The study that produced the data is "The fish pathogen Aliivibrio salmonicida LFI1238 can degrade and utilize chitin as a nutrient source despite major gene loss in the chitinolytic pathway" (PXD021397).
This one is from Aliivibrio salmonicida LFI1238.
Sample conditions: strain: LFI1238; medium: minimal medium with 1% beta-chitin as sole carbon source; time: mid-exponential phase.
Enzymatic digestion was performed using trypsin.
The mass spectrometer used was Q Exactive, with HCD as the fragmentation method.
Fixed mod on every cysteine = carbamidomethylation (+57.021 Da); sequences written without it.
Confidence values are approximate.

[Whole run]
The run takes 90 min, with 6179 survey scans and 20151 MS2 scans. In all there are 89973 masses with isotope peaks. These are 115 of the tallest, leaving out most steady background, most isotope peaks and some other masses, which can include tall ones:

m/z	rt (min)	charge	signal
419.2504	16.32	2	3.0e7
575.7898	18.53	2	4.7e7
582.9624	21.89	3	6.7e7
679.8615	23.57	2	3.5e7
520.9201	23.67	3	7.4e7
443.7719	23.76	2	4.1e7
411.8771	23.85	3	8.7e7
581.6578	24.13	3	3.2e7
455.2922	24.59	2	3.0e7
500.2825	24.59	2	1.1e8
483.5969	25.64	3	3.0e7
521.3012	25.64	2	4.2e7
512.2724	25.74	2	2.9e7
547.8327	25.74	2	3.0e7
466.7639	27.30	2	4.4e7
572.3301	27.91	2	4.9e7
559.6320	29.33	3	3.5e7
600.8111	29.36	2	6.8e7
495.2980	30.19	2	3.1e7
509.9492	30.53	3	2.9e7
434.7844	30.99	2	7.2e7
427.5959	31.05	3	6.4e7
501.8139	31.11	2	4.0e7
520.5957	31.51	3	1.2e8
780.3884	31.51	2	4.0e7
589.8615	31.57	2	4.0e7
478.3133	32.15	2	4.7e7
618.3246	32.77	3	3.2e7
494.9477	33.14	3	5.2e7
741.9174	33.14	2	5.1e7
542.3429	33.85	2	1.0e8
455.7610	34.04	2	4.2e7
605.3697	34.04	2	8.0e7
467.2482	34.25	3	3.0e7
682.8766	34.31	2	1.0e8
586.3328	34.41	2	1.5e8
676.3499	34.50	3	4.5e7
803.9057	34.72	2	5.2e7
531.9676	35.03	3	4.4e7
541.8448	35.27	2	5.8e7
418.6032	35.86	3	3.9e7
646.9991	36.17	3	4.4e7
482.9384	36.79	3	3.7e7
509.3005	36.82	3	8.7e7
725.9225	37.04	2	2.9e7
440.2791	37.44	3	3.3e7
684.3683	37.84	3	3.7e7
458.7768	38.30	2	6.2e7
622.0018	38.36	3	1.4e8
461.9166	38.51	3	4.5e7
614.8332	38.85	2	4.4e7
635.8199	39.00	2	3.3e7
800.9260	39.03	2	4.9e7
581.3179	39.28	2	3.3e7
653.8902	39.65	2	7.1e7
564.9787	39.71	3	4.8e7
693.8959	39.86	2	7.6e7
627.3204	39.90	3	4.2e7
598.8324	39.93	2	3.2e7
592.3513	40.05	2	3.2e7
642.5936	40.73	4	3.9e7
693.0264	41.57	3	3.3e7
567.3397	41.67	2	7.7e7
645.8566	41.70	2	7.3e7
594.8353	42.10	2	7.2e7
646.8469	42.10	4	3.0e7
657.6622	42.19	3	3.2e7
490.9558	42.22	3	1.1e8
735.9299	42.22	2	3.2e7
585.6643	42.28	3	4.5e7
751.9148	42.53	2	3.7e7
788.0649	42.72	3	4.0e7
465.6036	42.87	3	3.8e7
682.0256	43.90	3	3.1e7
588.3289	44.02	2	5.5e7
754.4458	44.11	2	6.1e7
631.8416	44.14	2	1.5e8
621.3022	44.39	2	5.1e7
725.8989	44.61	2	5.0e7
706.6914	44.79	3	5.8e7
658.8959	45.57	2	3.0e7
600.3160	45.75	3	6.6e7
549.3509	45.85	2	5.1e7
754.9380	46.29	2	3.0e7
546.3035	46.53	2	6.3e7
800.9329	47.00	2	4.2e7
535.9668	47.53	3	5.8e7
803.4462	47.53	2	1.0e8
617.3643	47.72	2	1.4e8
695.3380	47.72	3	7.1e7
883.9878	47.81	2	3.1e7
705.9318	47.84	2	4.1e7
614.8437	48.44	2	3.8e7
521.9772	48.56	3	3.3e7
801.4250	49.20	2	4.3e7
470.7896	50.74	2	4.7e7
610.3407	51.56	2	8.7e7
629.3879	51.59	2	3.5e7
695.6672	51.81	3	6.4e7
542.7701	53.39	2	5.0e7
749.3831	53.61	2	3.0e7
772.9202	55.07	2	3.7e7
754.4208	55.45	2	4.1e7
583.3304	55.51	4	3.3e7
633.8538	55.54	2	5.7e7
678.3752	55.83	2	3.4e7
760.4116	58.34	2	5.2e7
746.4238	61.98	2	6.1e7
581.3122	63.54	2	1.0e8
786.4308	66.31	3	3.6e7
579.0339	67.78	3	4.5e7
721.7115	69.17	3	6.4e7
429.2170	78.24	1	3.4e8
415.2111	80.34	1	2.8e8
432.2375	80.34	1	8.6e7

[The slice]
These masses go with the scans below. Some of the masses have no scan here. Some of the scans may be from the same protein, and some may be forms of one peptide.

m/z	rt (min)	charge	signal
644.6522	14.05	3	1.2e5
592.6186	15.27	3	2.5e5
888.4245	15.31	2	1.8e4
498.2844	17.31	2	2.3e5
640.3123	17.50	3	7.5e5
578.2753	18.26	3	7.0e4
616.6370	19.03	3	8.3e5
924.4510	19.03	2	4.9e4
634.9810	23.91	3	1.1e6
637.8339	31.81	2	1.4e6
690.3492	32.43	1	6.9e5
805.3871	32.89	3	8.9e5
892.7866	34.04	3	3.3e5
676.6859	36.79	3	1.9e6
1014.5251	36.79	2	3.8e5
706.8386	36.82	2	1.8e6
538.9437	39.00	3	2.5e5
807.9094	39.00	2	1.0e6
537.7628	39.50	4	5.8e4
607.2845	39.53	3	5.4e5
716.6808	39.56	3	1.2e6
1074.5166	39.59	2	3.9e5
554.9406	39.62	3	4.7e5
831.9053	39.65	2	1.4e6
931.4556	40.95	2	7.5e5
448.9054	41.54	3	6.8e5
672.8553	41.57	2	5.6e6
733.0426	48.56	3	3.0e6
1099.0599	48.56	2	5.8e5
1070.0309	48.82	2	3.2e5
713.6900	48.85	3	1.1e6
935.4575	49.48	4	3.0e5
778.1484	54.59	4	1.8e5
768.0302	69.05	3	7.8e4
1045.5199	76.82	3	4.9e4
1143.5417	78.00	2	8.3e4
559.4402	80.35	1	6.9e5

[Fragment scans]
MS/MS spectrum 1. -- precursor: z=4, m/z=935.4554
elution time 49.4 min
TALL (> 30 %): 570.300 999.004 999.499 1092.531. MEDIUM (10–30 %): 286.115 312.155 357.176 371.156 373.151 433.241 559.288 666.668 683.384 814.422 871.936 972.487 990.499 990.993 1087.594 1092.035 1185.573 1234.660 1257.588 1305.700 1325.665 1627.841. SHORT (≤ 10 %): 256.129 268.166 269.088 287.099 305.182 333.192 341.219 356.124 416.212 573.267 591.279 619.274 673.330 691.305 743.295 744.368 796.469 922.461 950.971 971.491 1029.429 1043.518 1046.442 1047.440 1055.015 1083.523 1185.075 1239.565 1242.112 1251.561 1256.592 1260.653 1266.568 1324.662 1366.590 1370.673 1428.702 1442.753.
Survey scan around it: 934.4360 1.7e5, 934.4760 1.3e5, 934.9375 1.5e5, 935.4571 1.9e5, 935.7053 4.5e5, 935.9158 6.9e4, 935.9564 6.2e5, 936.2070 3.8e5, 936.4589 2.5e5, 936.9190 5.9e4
Match: none found

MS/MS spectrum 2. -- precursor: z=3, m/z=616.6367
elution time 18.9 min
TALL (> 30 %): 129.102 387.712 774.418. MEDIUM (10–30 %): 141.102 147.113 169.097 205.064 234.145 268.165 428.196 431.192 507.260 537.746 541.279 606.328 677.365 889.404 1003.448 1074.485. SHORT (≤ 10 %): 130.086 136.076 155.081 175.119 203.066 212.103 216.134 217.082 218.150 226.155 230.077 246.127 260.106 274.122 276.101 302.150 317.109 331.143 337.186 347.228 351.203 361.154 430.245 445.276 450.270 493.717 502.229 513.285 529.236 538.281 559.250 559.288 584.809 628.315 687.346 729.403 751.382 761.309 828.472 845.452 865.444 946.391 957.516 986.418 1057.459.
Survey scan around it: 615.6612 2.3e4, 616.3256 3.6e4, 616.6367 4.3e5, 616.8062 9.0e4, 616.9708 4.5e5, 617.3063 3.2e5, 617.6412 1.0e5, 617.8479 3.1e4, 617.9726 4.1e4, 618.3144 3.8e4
Match: KPGFEQSDNAPAVCISK (almost certain)
Peak assignments: 129.102 -> y1-18, 130.086 -> y1-17, 141.102 -> internal AP-28, 147.113 -> y1, 155.081 -> internal PG, 169.097 -> internal AP, 203.066 -> internal SD, 216.134 -> y2-18, 226.155 -> b2, 230.077 -> internal DN, 234.145 -> y2, 246.127 -> internal CI-28, 260.106 -> internal VC, 268.165 -> internal PAV, 274.122 -> internal CI, 302.150 -> internal PGF, 317.109 -> internal SDN, 331.143 -> internal AVC, 347.228 -> y3, 361.154 -> internal CIS, 387.712 -> y7^2, 428.196 -> internal PAVC, 430.245 -> b4, 431.192 -> internal PGFE, 493.717 -> b9-17^2, 502.229 -> b9^2, 507.260 -> y4, 529.236 -> b10-17^2, 537.746 -> b10^2, 541.279 -> b5-18, 559.250 -> internal PGFEQ, 559.288 -> b5, 606.328 -> y5, 628.315 -> internal PAVCIS, 677.365 -> y6, 687.346 -> b6, 774.418 -> y7, 845.452 -> y8, 889.404 -> b8, 986.418 -> b9-17, 1003.448 -> b9, 1057.459 -> b10-17, 1074.485 -> b10
Likely also present: M(ox)GAEVFHNLAK [z=2] - 205.064 -> b2, 218.150 -> y2, 276.101 -> b3, 445.276 -> y4, 729.403 -> y6, 828.472 -> y7, 957.516 -> y8

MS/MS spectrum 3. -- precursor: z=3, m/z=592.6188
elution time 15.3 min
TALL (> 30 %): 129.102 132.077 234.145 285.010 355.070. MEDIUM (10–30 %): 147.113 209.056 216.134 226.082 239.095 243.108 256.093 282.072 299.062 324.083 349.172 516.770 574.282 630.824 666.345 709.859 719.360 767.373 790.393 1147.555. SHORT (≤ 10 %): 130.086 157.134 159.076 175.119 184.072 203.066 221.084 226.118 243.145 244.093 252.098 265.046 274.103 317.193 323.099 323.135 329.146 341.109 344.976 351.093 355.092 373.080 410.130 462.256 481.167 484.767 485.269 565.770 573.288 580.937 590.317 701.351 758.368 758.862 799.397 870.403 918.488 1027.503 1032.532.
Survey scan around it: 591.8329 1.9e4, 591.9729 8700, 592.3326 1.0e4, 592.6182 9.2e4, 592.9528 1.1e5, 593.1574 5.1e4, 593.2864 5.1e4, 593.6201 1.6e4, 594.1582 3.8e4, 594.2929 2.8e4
Match: NQDSALDNKAEQLDSK (almost certain)
Peak assignments: 129.102 -> y1-18, 130.086 -> y1-17, 147.113 -> y1, 159.076 -> internal SA, 203.066 -> internal DS, 216.134 -> y2-18, 226.082 -> b2-17, 234.145 -> y2, 243.108 -> b2, 243.145 -> internal NK, 244.093 -> internal QD, 256.093 -> internal DSA-18, 274.103 -> internal DSA, 329.146 -> internal AEQ, 341.109 -> b3-17, 349.172 -> y3, 462.256 -> y4, 516.770 -> y9^2, 565.770 -> y10-17^2, 573.288 -> y5-17, 574.282 -> y10^2, 590.317 -> y5, 630.824 -> y11^2, 666.345 -> y12^2, 701.351 -> y6-18, 709.859 -> y13^2, 719.360 -> y6, 758.368 -> y14-18^2, 758.862 -> y14-17^2, 767.373 -> y14^2, 790.393 -> y7, 918.488 -> y8, 1032.532 -> y9, 1147.555 -> y10

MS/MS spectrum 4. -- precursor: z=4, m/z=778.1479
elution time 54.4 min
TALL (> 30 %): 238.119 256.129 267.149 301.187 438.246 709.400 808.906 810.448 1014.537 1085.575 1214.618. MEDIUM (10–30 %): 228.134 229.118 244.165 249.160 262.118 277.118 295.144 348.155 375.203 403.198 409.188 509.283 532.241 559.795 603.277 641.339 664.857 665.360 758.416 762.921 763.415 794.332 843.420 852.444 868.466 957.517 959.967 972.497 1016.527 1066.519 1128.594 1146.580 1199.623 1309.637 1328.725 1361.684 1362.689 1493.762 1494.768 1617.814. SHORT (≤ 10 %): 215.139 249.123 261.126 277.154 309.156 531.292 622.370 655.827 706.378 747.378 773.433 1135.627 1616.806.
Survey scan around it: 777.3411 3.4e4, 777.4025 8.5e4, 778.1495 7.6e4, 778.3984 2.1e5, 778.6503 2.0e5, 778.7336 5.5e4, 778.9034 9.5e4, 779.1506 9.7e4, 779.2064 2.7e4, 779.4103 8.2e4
Match: FFNLM(ox)LAHGVYLAPSAFEAGFTSLAHGPK (almost certain)
Peak assignments: 228.134 -> internal NL, 238.119 -> internal APS-18, 244.165 -> y2, 249.123 -> internal FT, 249.160 -> internal YL-28, 256.129 -> internal APS, 261.126 -> internal LM(ox), 262.118 -> internal FN, 267.149 -> a2, 277.118 -> internal FE, 277.154 -> internal YL, 295.144 -> b2, 301.187 -> y3, 348.155 -> internal AFE, 375.203 -> internal FNL, 403.198 -> internal PSAF, 409.188 -> b3, 438.246 -> y4, 509.283 -> y5, 532.241 -> internal PSAFE, 603.277 -> internal PSAFEA, 622.370 -> y6, 709.400 -> y7, 747.378 -> b13^2, 808.906 -> y16^2, 810.448 -> y8, 957.517 -> y9, 1014.537 -> y10, 1085.575 -> y11, 1146.580 -> b10, 1214.618 -> y12, 1309.637 -> b11, 1361.684 -> y13, 1362.689 -> y13 isotope, 1493.762 -> b13, 1494.768 -> b13 isotope, 1616.806 -> y16, 1617.814 -> y16 isotope

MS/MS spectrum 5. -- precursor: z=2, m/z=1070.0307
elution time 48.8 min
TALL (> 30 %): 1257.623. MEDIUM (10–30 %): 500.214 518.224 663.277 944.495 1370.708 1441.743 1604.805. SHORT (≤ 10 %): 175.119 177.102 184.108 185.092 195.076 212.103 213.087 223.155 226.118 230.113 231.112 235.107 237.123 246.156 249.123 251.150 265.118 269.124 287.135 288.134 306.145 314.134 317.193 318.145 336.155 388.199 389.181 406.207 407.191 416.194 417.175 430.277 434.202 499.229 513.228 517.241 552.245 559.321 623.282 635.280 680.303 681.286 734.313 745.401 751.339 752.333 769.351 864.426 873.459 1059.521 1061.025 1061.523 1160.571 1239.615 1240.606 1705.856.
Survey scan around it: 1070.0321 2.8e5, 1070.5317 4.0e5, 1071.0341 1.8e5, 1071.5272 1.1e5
Match: QTGFTYALPTDAQWEIAAR (almost certain)
Peak assignments: 175.119 -> y1, 212.103 -> b2-18, 213.087 -> b2-17, 230.113 -> b2, 231.112 -> internal FT-18, 235.107 -> internal YA, 237.123 -> internal TY-28, 246.156 -> y2, 249.123 -> internal FT, 265.118 -> internal TY, 269.124 -> b3-18, 287.135 -> b3, 288.134 -> internal TGF-18, 306.145 -> internal TGF, 314.134 -> internal PTD, 317.193 -> y3, 318.145 -> internal TYA-18, 336.155 -> internal TYA, 406.207 -> a4, 407.191 -> internal TGFT, 416.194 -> b4-18, 417.175 -> b4-17, 430.277 -> y4, 434.202 -> b4, 513.228 -> internal PTDAQ, 517.241 -> b5-18, 518.224 -> b5-17, 559.321 -> y5, 680.303 -> b6-18, 681.286 -> b6-17, 745.401 -> y6, 751.339 -> b7-18, 769.351 -> b7, 864.426 -> b8-18, 873.459 -> y7, 944.495 -> y8, 1059.521 -> y9, 1061.025 -> p-18^2, 1061.523 -> p-17^2, 1160.571 -> y10, 1239.615 -> y11-18, 1240.606 -> y11-17, 1257.623 -> y11, 1370.708 -> y12, 1441.743 -> y13, 1604.805 -> y14, 1705.856 -> y15

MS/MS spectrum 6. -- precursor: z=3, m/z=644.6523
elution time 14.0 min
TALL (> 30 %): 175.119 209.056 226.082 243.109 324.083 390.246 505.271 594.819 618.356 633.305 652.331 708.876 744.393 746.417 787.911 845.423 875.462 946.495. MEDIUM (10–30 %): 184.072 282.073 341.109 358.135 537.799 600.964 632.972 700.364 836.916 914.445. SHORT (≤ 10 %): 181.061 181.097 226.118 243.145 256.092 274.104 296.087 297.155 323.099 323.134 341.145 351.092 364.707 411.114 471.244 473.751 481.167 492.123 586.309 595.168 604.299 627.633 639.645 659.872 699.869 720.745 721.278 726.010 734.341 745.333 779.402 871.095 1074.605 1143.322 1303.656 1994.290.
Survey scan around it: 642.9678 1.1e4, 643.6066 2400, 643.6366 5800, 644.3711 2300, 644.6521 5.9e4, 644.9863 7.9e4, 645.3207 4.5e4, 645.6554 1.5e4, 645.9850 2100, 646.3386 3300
Against scan 3, this peptide measures about 156.10 Da heavier. Recurring here: that scan's b2. Shifted by that mass: that scan's y2 to 390.246 (y3 here), y3 to 505.271 (y4 here), y4 to 618.356 (y5 here), y5 to 746.417 (y6 here), y6 to 875.462 (y7 here).
Match: NQDSALDNKAEQLDSKR (almost certain)
Peak assignments: 175.119 -> y1, 226.082 -> b2-17, 243.109 -> b2, 243.145 -> internal NK, 256.092 -> internal DSA-18, 274.104 -> internal DSA, 341.109 -> b3-17, 358.135 -> b3, 364.707 -> y6-18^2, 390.246 -> y3, 473.751 -> y8^2, 505.271 -> y4, 537.799 -> y9^2, 586.309 -> y10-17^2, 594.819 -> y10^2, 618.356 -> y5, 652.331 -> y11^2, 699.869 -> y12-18^2, 700.364 -> y12-17^2, 708.876 -> y12^2, 744.393 -> y13^2, 746.417 -> y6, 779.402 -> y14-17^2, 787.911 -> y14^2, 836.916 -> y15-17^2, 845.423 -> y15^2, 875.462 -> y7, 946.495 -> y8, 1303.656 -> y11

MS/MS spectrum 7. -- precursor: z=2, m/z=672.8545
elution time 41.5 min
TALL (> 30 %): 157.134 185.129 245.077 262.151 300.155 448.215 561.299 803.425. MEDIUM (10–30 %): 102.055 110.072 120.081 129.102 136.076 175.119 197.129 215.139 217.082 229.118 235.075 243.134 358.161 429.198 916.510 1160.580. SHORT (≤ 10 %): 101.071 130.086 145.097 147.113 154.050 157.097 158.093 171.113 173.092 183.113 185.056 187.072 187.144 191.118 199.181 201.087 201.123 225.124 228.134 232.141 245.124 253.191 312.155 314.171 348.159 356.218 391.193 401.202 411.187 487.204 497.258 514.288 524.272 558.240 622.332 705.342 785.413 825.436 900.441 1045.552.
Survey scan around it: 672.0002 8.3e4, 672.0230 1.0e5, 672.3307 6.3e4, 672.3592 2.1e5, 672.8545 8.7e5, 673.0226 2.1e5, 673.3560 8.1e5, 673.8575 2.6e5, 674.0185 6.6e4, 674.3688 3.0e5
Match: ALDELEILGESR (almost certain)
Peak assignments: 102.055 -> imm. E, 157.134 -> a2, 158.093 -> y1-17, 171.113 -> internal LG, 175.119 -> y1, 185.129 -> b2, 187.072 -> internal GE, 201.123 -> internal LD-28, 215.139 -> internal EL-28, 217.082 -> internal ES, 225.124 -> internal EL-18, 229.118 -> internal LD, 243.134 -> internal EL, 245.077 -> internal DE, 245.124 -> y2-17, 262.151 -> y2, 300.155 -> b3, 356.218 -> internal LEI, 358.161 -> internal LDE, 391.193 -> y3, 401.202 -> a4, 411.187 -> b4-18, 429.198 -> b4, 448.215 -> y4, 487.204 -> internal DELE, 524.272 -> b5-18, 561.299 -> y5, 785.413 -> y7-18, 803.425 -> y7, 916.510 -> y8, 1045.552 -> y9, 1160.580 -> y10

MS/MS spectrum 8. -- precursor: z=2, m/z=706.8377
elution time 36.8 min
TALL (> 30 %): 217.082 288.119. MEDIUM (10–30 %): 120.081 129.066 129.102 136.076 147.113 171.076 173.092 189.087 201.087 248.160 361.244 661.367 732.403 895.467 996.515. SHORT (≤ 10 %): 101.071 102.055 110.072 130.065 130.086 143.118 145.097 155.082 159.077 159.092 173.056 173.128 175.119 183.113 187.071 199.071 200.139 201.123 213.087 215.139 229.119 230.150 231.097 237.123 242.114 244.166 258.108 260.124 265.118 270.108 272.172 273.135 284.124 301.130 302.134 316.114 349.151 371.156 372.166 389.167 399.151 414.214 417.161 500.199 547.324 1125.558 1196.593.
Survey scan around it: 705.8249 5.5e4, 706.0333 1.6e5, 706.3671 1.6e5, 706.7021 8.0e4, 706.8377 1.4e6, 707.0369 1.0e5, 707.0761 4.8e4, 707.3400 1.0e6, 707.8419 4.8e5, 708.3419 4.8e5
Match: TDAETYANWLTK (almost certain)
Peak assignments: 102.055 -> imm. E, 129.102 -> y1-18, 130.086 -> y1-17, 136.076 -> imm. Y, 147.113 -> y1, 159.077 -> internal DA-28, 159.092 -> imm. W, 173.092 -> internal AE-28, 187.071 -> internal DA, 189.087 -> a2, 199.071 -> b2-18, 201.087 -> internal AE, 213.087 -> internal ET-18, 215.139 -> internal LT, 217.082 -> b2, 230.150 -> y2-18, 231.097 -> internal ET, 237.123 -> internal TY-28, 248.160 -> y2, 260.124 -> a3, 265.118 -> internal TY, 270.108 -> b3-18, 273.135 -> internal NW-28, 284.124 -> internal AET-18, 288.119 -> b3, 301.130 -> internal NW, 302.134 -> internal AET, 316.114 -> internal DAE, 349.151 -> internal YAN, 361.244 -> y3, 372.166 -> internal ANW, 389.167 -> a4, 399.151 -> b4-18, 414.214 -> internal NWL, 417.161 -> b4, 500.199 -> b5-18, 547.324 -> y4, 661.367 -> y5, 732.403 -> y6, 895.467 -> y7, 996.515 -> y8, 1125.558 -> y9, 1196.593 -> y10

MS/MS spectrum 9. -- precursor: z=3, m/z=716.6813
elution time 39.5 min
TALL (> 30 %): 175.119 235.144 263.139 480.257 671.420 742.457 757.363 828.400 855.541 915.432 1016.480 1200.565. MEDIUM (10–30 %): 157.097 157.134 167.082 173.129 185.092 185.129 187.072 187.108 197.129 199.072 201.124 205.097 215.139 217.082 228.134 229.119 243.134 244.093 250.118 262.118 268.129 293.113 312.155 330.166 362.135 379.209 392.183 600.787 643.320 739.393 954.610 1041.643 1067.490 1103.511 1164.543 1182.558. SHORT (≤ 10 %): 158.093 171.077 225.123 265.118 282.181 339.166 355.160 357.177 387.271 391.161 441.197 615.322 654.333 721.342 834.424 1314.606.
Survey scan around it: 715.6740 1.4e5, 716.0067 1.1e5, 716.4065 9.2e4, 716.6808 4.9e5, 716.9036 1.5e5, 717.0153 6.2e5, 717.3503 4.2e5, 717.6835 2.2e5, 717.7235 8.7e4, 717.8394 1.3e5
Match: VYESLELNPSTSANYTGFR (almost certain)
Peak assignments: 157.097 -> internal PS-28, 158.093 -> y1-17, 167.082 -> internal PS-18, 173.129 -> internal SL-28, 175.119 -> y1, 185.092 -> internal PS, 199.072 -> internal ES-18, 201.124 -> internal SL, 215.139 -> internal LE-28, 217.082 -> internal ES, 225.123 -> internal LE-18, 228.134 -> internal LN, 235.144 -> a2, 243.134 -> internal LE, 263.139 -> b2, 265.118 -> internal YT, 293.113 -> internal YE, 312.155 -> internal ESL-18, 330.166 -> internal ESL, 339.166 -> internal ELN-18, 357.177 -> internal ELN, 379.209 -> y3, 392.183 -> b3, 480.257 -> y4, 600.787 -> y11^2, 643.320 -> y5, 721.342 -> b6, 757.363 -> y6, 828.400 -> y7, 834.424 -> b7, 915.432 -> y8, 1016.480 -> y9, 1103.511 -> y10, 1182.558 -> y11-18, 1200.565 -> y11, 1314.606 -> y12
Likely also present: FGGESVLAGNIIVR [z=2] - 205.097 -> b2, 262.118 -> b3, 387.271 -> y3, 391.161 -> b4, 671.420 -> y6, 742.457 -> y7, 855.541 -> y8, 954.610 -> y9, 1041.643 -> y10

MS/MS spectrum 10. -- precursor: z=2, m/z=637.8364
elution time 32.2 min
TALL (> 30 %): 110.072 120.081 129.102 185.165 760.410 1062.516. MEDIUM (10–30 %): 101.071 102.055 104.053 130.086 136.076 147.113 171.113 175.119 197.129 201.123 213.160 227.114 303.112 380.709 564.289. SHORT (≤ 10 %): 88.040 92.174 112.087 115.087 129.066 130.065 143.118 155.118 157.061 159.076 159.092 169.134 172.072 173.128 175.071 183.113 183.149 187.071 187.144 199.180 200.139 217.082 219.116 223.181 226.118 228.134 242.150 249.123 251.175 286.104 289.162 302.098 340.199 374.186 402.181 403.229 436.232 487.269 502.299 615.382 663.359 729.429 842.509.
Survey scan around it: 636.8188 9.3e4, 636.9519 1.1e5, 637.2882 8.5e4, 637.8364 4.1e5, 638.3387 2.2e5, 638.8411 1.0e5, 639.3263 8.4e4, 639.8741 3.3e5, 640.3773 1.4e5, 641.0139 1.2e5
Match: VIGGGMPVGAFGGR (almost certain)
Peak assignments: 101.071 -> internal GA-28, 104.053 -> imm. M, 112.087 -> imm. R-17, 120.081 -> imm. F, 129.066 -> internal GA, 143.118 -> internal IG-28, 169.134 -> internal PV-28, 171.113 -> internal IG, 172.072 -> internal GGG, 175.119 -> y1, 185.165 -> a2, 197.129 -> internal PV, 213.160 -> b2, 228.134 -> internal IGG, 289.162 -> y3, 303.112 -> internal GGGM, 380.709 -> y8^2, 436.232 -> y4, 564.289 -> y6, 663.359 -> y7, 760.410 -> y8, 1062.516 -> y12
Likely also present: SSEELNLVIDR [z=2] - 175.071 -> b2, 403.229 -> y3, 502.299 -> y4, 615.382 -> y5, 729.429 -> y6, 842.509 -> y7

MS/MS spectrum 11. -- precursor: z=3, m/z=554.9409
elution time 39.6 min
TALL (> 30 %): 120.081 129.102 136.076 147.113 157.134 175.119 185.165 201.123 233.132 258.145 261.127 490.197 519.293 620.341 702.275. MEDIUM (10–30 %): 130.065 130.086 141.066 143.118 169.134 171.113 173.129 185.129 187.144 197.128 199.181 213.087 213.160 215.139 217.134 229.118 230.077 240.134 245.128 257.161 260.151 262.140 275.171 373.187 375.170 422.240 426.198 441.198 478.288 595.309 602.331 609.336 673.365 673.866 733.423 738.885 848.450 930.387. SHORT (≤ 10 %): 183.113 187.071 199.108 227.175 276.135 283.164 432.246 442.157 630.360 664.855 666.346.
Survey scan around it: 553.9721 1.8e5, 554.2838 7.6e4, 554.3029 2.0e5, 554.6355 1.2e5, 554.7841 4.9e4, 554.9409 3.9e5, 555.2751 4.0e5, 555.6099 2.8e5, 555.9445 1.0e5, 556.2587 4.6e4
Match: M(ox)INDPDLDITPFQK (almost certain)
Peak assignments: 120.081 -> imm. F, 129.102 -> y1-18, 130.086 -> y1-17, 147.113 -> y1, 171.113 -> internal TP-28, 187.144 -> internal IT-28, 197.128 -> b2-64, 199.108 -> internal TP, 201.123 -> internal DL-28, 213.087 -> internal DP, 215.139 -> internal IT, 217.134 -> internal PF-28, 229.118 -> internal DL, 230.077 -> internal ND, 233.132 -> a2, 245.128 -> internal PF, 257.161 -> y2-18, 258.145 -> y2-17, 260.151 -> y4^2, 261.127 -> b2, 275.171 -> y2, 276.135 -> internal FQ, 373.187 -> internal PFQ, 375.170 -> b3, 422.240 -> y3, 426.198 -> b4-64, 441.198 -> internal DPDL, 442.157 -> internal NDPD, 490.197 -> b4, 519.293 -> y4, 602.331 -> y5-18, 620.341 -> y5, 702.275 -> b6, 733.423 -> y6, 848.450 -> y7, 930.387 -> b8

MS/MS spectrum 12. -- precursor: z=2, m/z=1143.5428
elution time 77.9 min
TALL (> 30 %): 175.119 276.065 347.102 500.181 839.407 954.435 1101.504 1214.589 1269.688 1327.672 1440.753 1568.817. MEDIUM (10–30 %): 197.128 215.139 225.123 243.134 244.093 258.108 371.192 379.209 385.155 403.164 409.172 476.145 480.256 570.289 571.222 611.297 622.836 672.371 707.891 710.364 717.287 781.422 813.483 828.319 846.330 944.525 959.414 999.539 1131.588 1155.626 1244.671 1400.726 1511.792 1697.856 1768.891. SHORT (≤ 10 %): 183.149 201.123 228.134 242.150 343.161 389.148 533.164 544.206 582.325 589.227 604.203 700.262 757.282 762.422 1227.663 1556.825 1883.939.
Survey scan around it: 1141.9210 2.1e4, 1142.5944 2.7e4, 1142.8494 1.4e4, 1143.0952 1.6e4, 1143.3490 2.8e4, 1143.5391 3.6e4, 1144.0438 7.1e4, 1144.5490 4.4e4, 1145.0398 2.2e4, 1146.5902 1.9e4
Match: EICDAEGALLIFDEVMTGFR (almost certain)
Peak assignments: 175.119 -> y1, 215.139 -> a2, 225.123 -> b2-18, 242.150 -> internal GAL, 243.134 -> b2, 258.108 -> internal AEG, 276.065 -> internal CD, 347.102 -> internal CDA, 371.192 -> internal EGAL, 379.209 -> y3, 385.155 -> b3-18, 389.148 -> internal ICD, 403.164 -> b3, 476.145 -> internal CDAE, 480.256 -> y4, 500.181 -> b4-18, 571.222 -> b5-18, 589.227 -> b5, 611.297 -> y5, 700.262 -> b6-18, 710.364 -> y6, 757.282 -> b7-18, 828.319 -> b8-18, 839.407 -> y7, 846.330 -> b8, 954.435 -> y8, 959.414 -> b9, 1101.504 -> y9, 1214.589 -> y10, 1327.672 -> y11, 1440.753 -> y12, 1511.792 -> y13, 1568.817 -> y14, 1697.856 -> y15, 1768.891 -> y16

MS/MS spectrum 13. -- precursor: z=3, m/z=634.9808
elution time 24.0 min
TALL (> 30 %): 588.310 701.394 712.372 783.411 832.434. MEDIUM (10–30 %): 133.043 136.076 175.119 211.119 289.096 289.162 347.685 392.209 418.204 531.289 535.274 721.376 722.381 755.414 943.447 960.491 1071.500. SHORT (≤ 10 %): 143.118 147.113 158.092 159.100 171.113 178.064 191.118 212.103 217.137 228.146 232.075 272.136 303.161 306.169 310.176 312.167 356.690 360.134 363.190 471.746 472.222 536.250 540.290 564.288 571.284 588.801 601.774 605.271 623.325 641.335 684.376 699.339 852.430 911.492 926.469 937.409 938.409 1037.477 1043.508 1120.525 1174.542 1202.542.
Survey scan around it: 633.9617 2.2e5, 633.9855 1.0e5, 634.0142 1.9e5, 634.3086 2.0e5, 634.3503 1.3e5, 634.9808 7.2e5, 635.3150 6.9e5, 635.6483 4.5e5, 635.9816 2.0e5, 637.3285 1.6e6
Match: ARPNTTAACQMLGLENR (almost certain)
Peak assignments: 133.043 -> imm. C(cam), 143.118 -> internal LG-28, 158.092 -> y1-17, 171.113 -> internal LG, 175.119 -> y1, 211.119 -> b2-17, 212.103 -> internal PN, 228.146 -> b2, 232.075 -> internal AC, 272.136 -> y2-17, 289.096 -> internal CQ, 289.162 -> y2, 312.167 -> b6-18^2, 347.685 -> b7-18^2, 356.690 -> b7^2, 360.134 -> internal ACQ, 392.209 -> b8^2, 418.204 -> y3, 471.746 -> y8-18^2, 472.222 -> b9^2, 531.289 -> y4, 536.250 -> b10^2, 540.290 -> b5, 571.284 -> y5-17, 588.310 -> y5, 601.774 -> b11^2, 623.325 -> b6-18, 641.335 -> b6, 684.376 -> a7, 701.394 -> y6, 712.372 -> b7, 755.414 -> a8, 783.411 -> b8, 832.434 -> y7, 943.447 -> b9, 960.491 -> y8, 1043.508 -> a10, 1071.500 -> b10, 1120.525 -> y9, 1174.542 -> y10-17, 1202.542 -> b11

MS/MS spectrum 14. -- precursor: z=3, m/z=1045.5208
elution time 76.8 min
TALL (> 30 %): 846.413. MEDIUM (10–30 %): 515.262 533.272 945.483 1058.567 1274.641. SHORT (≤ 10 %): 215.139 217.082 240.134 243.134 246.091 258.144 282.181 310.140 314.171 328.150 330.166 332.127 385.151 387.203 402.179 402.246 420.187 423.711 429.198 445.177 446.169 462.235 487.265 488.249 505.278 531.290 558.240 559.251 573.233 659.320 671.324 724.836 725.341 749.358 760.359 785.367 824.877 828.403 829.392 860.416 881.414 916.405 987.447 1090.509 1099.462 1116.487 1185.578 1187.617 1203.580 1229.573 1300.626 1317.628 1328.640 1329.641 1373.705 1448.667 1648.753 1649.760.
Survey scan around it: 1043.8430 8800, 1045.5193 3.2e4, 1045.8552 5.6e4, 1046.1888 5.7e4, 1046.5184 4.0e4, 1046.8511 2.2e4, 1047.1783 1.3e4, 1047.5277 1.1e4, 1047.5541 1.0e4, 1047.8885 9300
Match: GLSFGAPTETEINMAELVSELVPSMEQVR (almost certain)
Peak assignments: 215.139 -> internal EI-28, 217.082 -> internal SE, 240.134 -> b3-18, 243.134 -> internal EI, 246.091 -> internal NM, 258.144 -> b3, 310.140 -> internal PTE-18, 314.171 -> internal AEL, 328.150 -> internal PTE, 330.166 -> internal SEL, 332.127 -> internal MAE, 387.203 -> b4-18, 402.246 -> y3, 423.711 -> y7^2, 429.198 -> internal PTET, 445.177 -> internal PSME, 446.169 -> internal NMAE, 462.235 -> b5, 505.278 -> a6, 515.262 -> b6-18, 531.290 -> y4, 533.272 -> b6, 558.240 -> internal PTETE, 573.233 -> internal PSMEQ, 671.324 -> internal PTETEI, 749.358 -> y6, 828.403 -> y7-18, 829.392 -> y7-17, 846.413 -> y7, 860.416 -> b9, 945.483 -> y8, 1058.567 -> y9, 1090.509 -> b11, 1185.578 -> b12-18, 1187.617 -> y10, 1203.580 -> b12, 1274.641 -> y11, 1317.628 -> b13, 1328.640 -> y24-17^2, 1373.705 -> y12, 1448.667 -> b14, 1648.753 -> b16, 1649.760 -> b16 isotope

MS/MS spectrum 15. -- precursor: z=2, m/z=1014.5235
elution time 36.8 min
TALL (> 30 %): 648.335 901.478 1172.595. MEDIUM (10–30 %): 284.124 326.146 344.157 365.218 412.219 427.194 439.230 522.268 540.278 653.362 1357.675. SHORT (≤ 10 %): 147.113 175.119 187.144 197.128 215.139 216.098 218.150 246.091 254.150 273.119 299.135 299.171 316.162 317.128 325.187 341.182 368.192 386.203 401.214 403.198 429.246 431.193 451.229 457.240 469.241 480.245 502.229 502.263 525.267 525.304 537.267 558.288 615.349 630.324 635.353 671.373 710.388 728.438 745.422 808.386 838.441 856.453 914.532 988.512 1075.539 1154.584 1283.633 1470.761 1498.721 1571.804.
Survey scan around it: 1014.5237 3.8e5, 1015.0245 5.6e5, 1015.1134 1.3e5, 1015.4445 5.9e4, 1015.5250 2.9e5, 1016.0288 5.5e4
Match: AGSGALTLGQPSSPGVPADFAK (almost certain)
Peak assignments: 147.113 -> y1, 187.144 -> internal LT-28, 197.128 -> internal VP, 215.139 -> internal LT, 216.098 -> b3, 218.150 -> y2, 254.150 -> internal PGV, 273.119 -> b4, 284.124 -> internal PAD, 299.171 -> internal LGQ, 316.162 -> a5, 325.187 -> internal GVPA, 326.146 -> b5-18, 341.182 -> internal SPGV, 344.157 -> b5, 365.218 -> y3, 429.246 -> a6, 431.193 -> internal PADF, 439.230 -> b6-18, 457.240 -> b6, 480.245 -> y4, 502.229 -> internal PADFA, 525.267 -> internal PSSPGV, 537.267 -> internal PGVPAD, 540.278 -> b7-18, 558.288 -> b7, 630.324 -> y6-18, 648.335 -> y6, 653.362 -> b8-18, 671.373 -> b8, 710.388 -> b9-18, 838.441 -> b10-18, 856.453 -> b10, 901.478 -> y9, 988.512 -> y10, 1075.539 -> y11, 1154.584 -> y12-18, 1172.595 -> y12, 1283.633 -> y13-17, 1357.675 -> y14, 1470.761 -> y15, 1571.804 -> y16

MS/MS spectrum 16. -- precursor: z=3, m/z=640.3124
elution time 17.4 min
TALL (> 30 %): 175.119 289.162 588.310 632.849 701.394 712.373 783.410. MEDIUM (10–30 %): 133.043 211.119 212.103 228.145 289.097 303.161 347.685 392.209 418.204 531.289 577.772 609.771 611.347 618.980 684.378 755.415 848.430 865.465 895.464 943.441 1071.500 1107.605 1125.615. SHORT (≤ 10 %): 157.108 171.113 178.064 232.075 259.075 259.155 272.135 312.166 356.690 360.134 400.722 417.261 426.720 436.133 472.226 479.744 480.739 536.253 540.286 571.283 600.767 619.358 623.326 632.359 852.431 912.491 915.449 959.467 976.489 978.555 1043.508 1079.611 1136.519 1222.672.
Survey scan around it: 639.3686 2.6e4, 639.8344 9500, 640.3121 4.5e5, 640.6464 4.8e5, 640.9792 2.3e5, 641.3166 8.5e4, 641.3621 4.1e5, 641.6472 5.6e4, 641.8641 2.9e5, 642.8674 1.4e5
Compared with scan 13, this peptide measures about 15.99 Da heavier. Recurring here: scan 13's b10, b10^2, y1, y2, y3, y4, y5 and y6. Moved by the same mass, divided by the ion's charge: that scan's b11^2 to 609.771, y7 to 848.430, y8 to 976.489, y9 to 1136.519.
Match: ARPNTTAACQM(ox)LGLENR (almost certain)
Peak assignments: 133.043 -> imm. C(cam), 157.108 -> y1-18, 171.113 -> internal LG, 175.119 -> y1, 211.119 -> b2-17, 212.103 -> internal PN, 228.145 -> b2, 232.075 -> internal AC, 272.135 -> y2-17, 289.097 -> internal CQ, 289.162 -> y2, 312.166 -> b6-18^2, 347.685 -> b7-18^2, 356.690 -> b7^2, 360.134 -> internal ACQ, 392.209 -> b8^2, 418.204 -> y3, 436.133 -> internal CQM(ox), 472.226 -> b9^2, 479.744 -> y8-18^2, 531.289 -> y4, 536.253 -> b10^2, 540.286 -> b5, 571.283 -> y5-17, 588.310 -> y5, 600.767 -> b11-18^2, 609.771 -> b11^2, 618.980 -> p-64^3, 623.326 -> b6-18, 684.378 -> a7, 701.394 -> y6, 712.373 -> b7, 755.415 -> a8, 783.410 -> b8, 848.430 -> y7, 912.491 -> y8-64, 915.449 -> y16-18^2, 943.441 -> b9, 959.467 -> y8-17, 976.489 -> y8, 1043.508 -> a10, 1071.500 -> b10, 1136.519 -> y9

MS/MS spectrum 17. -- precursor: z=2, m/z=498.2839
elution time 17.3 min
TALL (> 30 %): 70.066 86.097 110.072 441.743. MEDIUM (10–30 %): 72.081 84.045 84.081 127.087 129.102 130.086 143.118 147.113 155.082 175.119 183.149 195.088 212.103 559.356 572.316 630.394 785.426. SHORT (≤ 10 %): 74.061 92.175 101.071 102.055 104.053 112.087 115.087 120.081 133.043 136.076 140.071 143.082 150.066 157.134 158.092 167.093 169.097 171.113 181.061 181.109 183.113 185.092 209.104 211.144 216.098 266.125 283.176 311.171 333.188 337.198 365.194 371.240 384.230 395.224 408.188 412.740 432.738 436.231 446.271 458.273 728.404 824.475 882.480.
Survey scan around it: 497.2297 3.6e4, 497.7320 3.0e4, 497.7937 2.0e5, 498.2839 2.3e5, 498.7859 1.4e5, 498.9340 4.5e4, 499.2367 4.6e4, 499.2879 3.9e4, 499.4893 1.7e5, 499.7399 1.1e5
Match: IPGGVNSPVR (almost certain)
Peak assignments: 70.066 -> imm. P, 72.081 -> imm. V, 86.097 -> imm. L/I, 112.087 -> imm. R-17, 127.087 -> internal PG-28, 155.082 -> internal PG, 158.092 -> y1-17, 175.119 -> y1, 183.149 -> a2, 185.092 -> internal SP, 211.144 -> b2, 212.103 -> internal PGG, 311.171 -> internal PGGV, 371.240 -> y3, 432.738 -> y9-18^2, 441.743 -> y9^2, 458.273 -> y4, 572.316 -> y5, 728.404 -> y7, 785.426 -> y8, 882.480 -> y9
Likely also present: GLGHAILTGR [z=2] - 171.113 -> b2, 333.188 -> y3, 365.194 -> b4, 436.231 -> b5, 446.271 -> y4, 559.356 -> y5, 630.394 -> y6, 824.475 -> y8

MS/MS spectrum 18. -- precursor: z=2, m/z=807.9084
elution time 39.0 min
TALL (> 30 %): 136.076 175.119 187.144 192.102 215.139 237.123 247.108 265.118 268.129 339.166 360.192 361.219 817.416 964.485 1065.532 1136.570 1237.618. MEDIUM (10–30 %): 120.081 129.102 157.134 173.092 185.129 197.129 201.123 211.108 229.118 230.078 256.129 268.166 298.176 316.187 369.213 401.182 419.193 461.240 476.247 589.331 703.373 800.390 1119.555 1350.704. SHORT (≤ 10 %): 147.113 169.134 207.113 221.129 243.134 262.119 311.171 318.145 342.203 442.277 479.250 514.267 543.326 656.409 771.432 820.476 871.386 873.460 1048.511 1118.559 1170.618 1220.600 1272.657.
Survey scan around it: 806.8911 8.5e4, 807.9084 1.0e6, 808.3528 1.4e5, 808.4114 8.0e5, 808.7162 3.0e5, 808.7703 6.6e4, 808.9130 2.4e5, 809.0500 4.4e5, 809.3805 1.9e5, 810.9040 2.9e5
Match: YTLTATFNNLDSVR (almost certain)
Peak assignments: 120.081 -> imm. F, 136.076 -> imm. Y, 173.092 -> internal TA, 175.119 -> y1, 187.144 -> internal TL-28, 197.129 -> internal TL-18, 201.123 -> internal LD-28, 215.139 -> internal TL, 229.118 -> internal LD, 237.123 -> a2, 247.108 -> b2-18, 262.119 -> internal FN, 265.118 -> b2, 298.176 -> internal TLT-18, 316.187 -> internal TLT, 360.192 -> b3-18, 361.219 -> y3, 461.240 -> b4-18, 476.247 -> y4, 479.250 -> b4, 589.331 -> y5, 703.373 -> y6, 800.390 -> y7-17, 817.416 -> y7, 964.485 -> y8, 1048.511 -> y9-17, 1065.532 -> y9, 1118.559 -> y10-18, 1119.555 -> y10-18 isotope, 1136.570 -> y10, 1220.600 -> y11-17, 1237.618 -> y11, 1350.704 -> y12

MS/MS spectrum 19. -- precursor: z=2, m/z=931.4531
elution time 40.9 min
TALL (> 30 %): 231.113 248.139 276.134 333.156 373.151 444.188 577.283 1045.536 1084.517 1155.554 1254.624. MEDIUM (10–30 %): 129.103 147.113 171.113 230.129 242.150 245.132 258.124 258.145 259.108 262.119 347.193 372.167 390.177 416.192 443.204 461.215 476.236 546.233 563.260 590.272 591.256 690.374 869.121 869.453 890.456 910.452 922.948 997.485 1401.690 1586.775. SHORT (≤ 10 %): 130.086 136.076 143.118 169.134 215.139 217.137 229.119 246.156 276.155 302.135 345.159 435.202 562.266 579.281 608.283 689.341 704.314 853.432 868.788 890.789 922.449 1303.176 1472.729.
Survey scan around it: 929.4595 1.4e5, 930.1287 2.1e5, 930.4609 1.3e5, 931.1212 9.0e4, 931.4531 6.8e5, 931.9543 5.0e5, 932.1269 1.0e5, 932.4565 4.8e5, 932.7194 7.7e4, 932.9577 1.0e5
Match: QFNAFVASSGYLTEAEK (almost certain)
Peak assignments: 129.103 -> y1-18, 130.086 -> y1-17, 136.076 -> imm. Y, 143.118 -> internal VA-28, 147.113 -> y1, 171.113 -> internal VA, 215.139 -> internal LT, 248.139 -> a2, 258.124 -> b2-18, 258.145 -> y2-18, 259.108 -> b2-17, 262.119 -> internal FN, 276.134 -> b2, 276.155 -> y2, 302.135 -> internal TEA, 333.156 -> internal FNA, 347.193 -> y3, 372.167 -> b3-18, 373.151 -> b3-17, 390.177 -> b3, 443.204 -> b4-18, 444.188 -> b4-17, 461.215 -> b4, 476.236 -> y4, 577.283 -> y5, 590.272 -> b5-18, 591.256 -> b5-17, 608.283 -> b5, 689.341 -> b6-18, 690.374 -> y6, 853.432 -> y7, 910.452 -> y8, 922.449 -> p-18^2, 922.948 -> p-17^2, 997.485 -> y9, 1084.517 -> y10, 1155.554 -> y11, 1254.624 -> y12, 1401.690 -> y13, 1472.729 -> y14

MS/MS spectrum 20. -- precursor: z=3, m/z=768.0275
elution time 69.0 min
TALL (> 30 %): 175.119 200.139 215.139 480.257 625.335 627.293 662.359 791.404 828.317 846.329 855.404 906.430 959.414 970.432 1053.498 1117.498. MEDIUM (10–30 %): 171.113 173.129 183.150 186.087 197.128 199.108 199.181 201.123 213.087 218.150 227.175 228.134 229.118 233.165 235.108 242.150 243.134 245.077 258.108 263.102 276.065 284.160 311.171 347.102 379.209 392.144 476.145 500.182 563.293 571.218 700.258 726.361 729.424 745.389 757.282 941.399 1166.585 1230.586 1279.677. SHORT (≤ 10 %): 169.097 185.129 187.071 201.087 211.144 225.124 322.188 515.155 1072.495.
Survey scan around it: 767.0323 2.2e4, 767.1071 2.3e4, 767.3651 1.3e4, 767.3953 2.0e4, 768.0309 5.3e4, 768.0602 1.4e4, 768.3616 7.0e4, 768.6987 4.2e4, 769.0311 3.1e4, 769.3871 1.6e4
Compared with scan 12, this peptide measures about 15.99 Da heavier. Recurring here: that scan's b2, b8, b9, y1, y3 and y4. Shifted by that mass: scan 12's y5 to 627.293, y6 to 726.361, y7 to 855.404, y8 to 970.432, y9 to 1117.498.
Match: EICDAEGALLIFDEVM(ox)TGFR (almost certain)
Peak assignments: 175.119 -> y1, 185.129 -> internal AL, 187.071 -> internal DA, 199.181 -> internal LL-28, 201.087 -> internal AE, 201.123 -> internal EV-28, 215.139 -> a2, 225.124 -> b2-18, 227.175 -> internal LL, 229.118 -> internal EV, 235.108 -> internal FD-28, 242.150 -> internal GAL, 243.134 -> b2, 245.077 -> internal DE, 258.108 -> internal AEG, 263.102 -> internal FD, 276.065 -> internal CD, 322.188 -> y2, 347.102 -> internal CDA, 379.209 -> y3, 392.144 -> internal FDE, 476.145 -> internal CDAE, 480.257 -> y4, 500.182 -> b4-18, 563.293 -> y5-64, 571.218 -> b5-18, 627.293 -> y5, 662.359 -> y6-64, 700.258 -> b6-18, 726.361 -> y6, 757.282 -> b7-18, 791.404 -> y7-64, 828.317 -> b8-18, 846.329 -> b8, 855.404 -> y7, 906.430 -> y8-64, 941.399 -> b9-18, 959.414 -> b9, 970.432 -> y8, 1053.498 -> y9-64, 1072.495 -> b10, 1117.498 -> y9, 1166.585 -> y10-64, 1230.586 -> y10, 1279.677 -> y11-64

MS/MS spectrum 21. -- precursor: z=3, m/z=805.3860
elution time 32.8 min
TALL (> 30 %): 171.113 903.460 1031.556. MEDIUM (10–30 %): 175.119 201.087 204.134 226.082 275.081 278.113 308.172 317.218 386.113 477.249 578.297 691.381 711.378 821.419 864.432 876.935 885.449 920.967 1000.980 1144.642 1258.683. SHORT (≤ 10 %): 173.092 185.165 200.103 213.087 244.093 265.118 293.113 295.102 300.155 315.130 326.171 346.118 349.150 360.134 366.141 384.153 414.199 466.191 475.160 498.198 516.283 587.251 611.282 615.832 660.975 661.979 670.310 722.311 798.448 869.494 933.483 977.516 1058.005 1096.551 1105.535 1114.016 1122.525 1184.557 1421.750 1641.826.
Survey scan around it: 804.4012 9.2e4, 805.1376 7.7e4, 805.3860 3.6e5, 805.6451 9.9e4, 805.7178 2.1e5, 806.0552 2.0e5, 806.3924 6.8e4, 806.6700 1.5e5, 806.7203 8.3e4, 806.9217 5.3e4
Match: VAENCAQGYYNIKPDLTCLGK (almost certain)
Peak assignments: 171.113 -> b2, 173.092 -> internal AE-28, 200.103 -> internal AQ, 201.087 -> internal AE, 204.134 -> y2, 213.087 -> internal PD, 226.082 -> internal EN-18, 244.093 -> internal EN, 275.081 -> internal NC, 278.113 -> internal YN, 300.155 -> b3, 315.130 -> internal AEN, 317.218 -> y3, 326.171 -> internal PDL, 346.118 -> internal NCA, 349.150 -> internal QGY, 360.134 -> internal CAQ, 384.153 -> internal GYY, 414.199 -> b4, 475.160 -> internal AENC, 477.249 -> y4, 498.198 -> internal GYYN, 516.283 -> y9^2, 578.297 -> y5, 587.251 -> internal PDLTC, 691.381 -> y6, 711.378 -> y12^2, 821.419 -> y14^2, 876.935 -> y15-17^2, 885.449 -> y15^2, 903.460 -> y8, 920.967 -> y16^2, 1000.980 -> y17^2, 1031.556 -> y9, 1058.005 -> y18^2, 1114.016 -> y19-17^2, 1122.525 -> y19^2, 1144.642 -> y10, 1258.683 -> y11, 1421.750 -> y12, 1641.826 -> y14

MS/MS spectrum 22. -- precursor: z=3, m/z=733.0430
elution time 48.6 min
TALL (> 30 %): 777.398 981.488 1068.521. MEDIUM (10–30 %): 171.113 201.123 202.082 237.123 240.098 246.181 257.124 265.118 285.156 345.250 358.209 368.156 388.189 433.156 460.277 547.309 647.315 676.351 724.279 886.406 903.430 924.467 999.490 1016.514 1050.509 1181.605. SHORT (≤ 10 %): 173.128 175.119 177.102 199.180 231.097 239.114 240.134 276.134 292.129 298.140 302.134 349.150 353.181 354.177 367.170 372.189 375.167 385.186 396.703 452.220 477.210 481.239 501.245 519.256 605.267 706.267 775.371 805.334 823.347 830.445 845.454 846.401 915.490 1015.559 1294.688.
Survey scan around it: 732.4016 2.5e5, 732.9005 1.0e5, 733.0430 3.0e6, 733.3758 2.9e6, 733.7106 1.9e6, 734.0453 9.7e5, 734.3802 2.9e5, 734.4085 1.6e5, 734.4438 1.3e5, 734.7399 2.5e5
Match: AVNSFQQQLISGFTESDVVK (almost certain)
Peak assignments: 171.113 -> b2, 173.128 -> y3^2, 201.123 -> internal IS, 202.082 -> internal NS, 231.097 -> internal TE, 246.181 -> y2, 257.124 -> internal QQ, 276.134 -> internal FQ, 285.156 -> b3, 292.129 -> internal SGF, 302.134 -> internal SDV, 345.250 -> y3, 349.150 -> internal NSF, 354.177 -> b4-18, 372.189 -> b4, 385.186 -> internal QQQ, 433.156 -> internal TESD, 460.277 -> y4, 477.210 -> internal NSFQ, 501.245 -> b5-18, 519.256 -> b5, 547.309 -> y5, 647.315 -> b6, 676.351 -> y6, 775.371 -> b7, 777.398 -> y7, 886.406 -> b8-17, 903.430 -> b8, 924.467 -> y8, 981.488 -> y9, 999.490 -> b9-17, 1016.514 -> b9, 1050.509 -> y10-18, 1068.521 -> y10, 1181.605 -> y11, 1294.688 -> y12

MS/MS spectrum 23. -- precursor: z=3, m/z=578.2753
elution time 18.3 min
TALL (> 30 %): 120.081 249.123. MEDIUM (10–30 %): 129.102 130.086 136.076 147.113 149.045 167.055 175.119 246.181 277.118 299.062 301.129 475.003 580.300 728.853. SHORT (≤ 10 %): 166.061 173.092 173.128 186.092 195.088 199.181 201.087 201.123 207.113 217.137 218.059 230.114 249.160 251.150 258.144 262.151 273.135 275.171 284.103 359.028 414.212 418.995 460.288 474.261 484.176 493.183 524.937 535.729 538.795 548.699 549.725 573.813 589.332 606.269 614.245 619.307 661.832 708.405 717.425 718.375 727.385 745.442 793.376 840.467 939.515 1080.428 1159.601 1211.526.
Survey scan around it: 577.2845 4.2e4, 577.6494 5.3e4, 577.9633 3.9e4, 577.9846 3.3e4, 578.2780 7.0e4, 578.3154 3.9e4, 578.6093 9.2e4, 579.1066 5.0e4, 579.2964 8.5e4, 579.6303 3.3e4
Match: FEGCYHGHADSLLVK (almost certain)
Peak assignments: 120.081 -> imm. F, 129.102 -> y1-18, 130.086 -> y1-17, 136.076 -> imm. Y, 147.113 -> y1, 173.128 -> internal SL-28, 195.088 -> internal HG, 201.123 -> internal SL, 218.059 -> internal GC, 246.181 -> y2, 249.123 -> a2, 273.135 -> internal YH-28, 277.118 -> b2, 301.129 -> internal YH, 538.795 -> y10^2, 728.853 -> y13^2, 745.442 -> y7, 793.376 -> y14^2

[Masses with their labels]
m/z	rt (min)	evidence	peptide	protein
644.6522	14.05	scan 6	NQDSALDNKAEQLDSKR	Exported protein (B6ES89)
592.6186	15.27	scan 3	NQDSALDNKAEQLDSK	Exported protein (B6ES89)
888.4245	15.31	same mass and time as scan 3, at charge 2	NQDSALDNKAEQLDSK	Exported protein (B6ES89)
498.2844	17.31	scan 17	IPGGVNSPVR	hemL
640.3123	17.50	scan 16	ARPNTTAACQM(ox)LGLENR	Exported protein (B6ES89)
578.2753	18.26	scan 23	FEGCYHGHADSLLVK	hemL
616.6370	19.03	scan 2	KPGFEQSDNAPAVCISK	Exported protein (B6ES89)
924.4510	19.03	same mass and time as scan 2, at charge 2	KPGFEQSDNAPAVCISK	Exported protein (B6ES89)
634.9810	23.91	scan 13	ARPNTTAACQMLGLENR	Exported protein (B6ES89)
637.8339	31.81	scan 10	VIGGGMPVGAFGGR	hemL
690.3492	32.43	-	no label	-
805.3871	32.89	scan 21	VAENCAQGYYNIKPDLTCLGK	hemL
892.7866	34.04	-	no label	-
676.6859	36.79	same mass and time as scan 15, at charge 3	AGSGALTLGQPSSPGVPADFAK	hemL
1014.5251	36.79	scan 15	AGSGALTLGQPSSPGVPADFAK	hemL
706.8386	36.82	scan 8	TDAETYANWLTK	Exported protein (B6ES89)
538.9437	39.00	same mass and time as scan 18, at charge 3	YTLTATFNNLDSVR	hemL
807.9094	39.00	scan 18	YTLTATFNNLDSVR	hemL
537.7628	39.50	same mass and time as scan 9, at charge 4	VYESLELNPSTSANYTGFR	Exported protein (B6ES89)
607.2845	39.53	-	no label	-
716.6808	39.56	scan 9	VYESLELNPSTSANYTGFR	Exported protein (B6ES89)
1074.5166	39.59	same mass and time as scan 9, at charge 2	VYESLELNPSTSANYTGFR	Exported protein (B6ES89)
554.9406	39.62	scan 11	M(ox)INDPDLDITPFQK	Exported protein (B6ES89)
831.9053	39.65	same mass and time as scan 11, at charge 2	M(ox)INDPDLDITPFQK	Exported protein (B6ES89)
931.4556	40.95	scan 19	QFNAFVASSGYLTEAEK	Exported protein (B6ES89)
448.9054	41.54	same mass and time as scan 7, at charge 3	ALDELEILGESR	Exported protein (B6ES89)
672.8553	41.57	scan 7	ALDELEILGESR	Exported protein (B6ES89)
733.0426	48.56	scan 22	AVNSFQQQLISGFTESDVVK	Exported protein (B6ES89)
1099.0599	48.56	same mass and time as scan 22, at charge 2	AVNSFQQQLISGFTESDVVK	Exported protein (B6ES89)
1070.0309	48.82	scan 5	QTGFTYALPTDAQWEIAAR	Exported protein (B6ES89)
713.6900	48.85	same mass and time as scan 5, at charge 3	QTGFTYALPTDAQWEIAAR	Exported protein (B6ES89)
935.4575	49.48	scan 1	no label	-
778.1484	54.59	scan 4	FFNLM(ox)LAHGVYLAPSAFEAGFTSLAHGPK	hemL
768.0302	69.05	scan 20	EICDAEGALLIFDEVM(ox)TGFR	hemL
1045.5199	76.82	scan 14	GLSFGAPTETEINMAELVSELVPSMEQVR	hemL
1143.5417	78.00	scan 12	EICDAEGALLIFDEVMTGFR	hemL
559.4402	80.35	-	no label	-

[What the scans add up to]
- Scans 2, 3, 5, 6, 7, 8, 9, 11, 13, 16, 19 and 22: 11 peptides of Exported protein (VSAL_II0821, B6ES89). These scans cover residues 80-96, 110-123, 163-174, 221-240, 278-294, 439-455, 477-524 and 601-619 of its 624 residues.
- Scans 4, 10, 12, 14, 15, 17, 18, 20, 21 and 23: 9 peptides of Glutamate-1-semialdehyde 2,1-aminomutase (hemL, B6EL04). These scans cover residues 15-24, 82-110, 138-188, 225-279 and 382-410 of its 431 residues.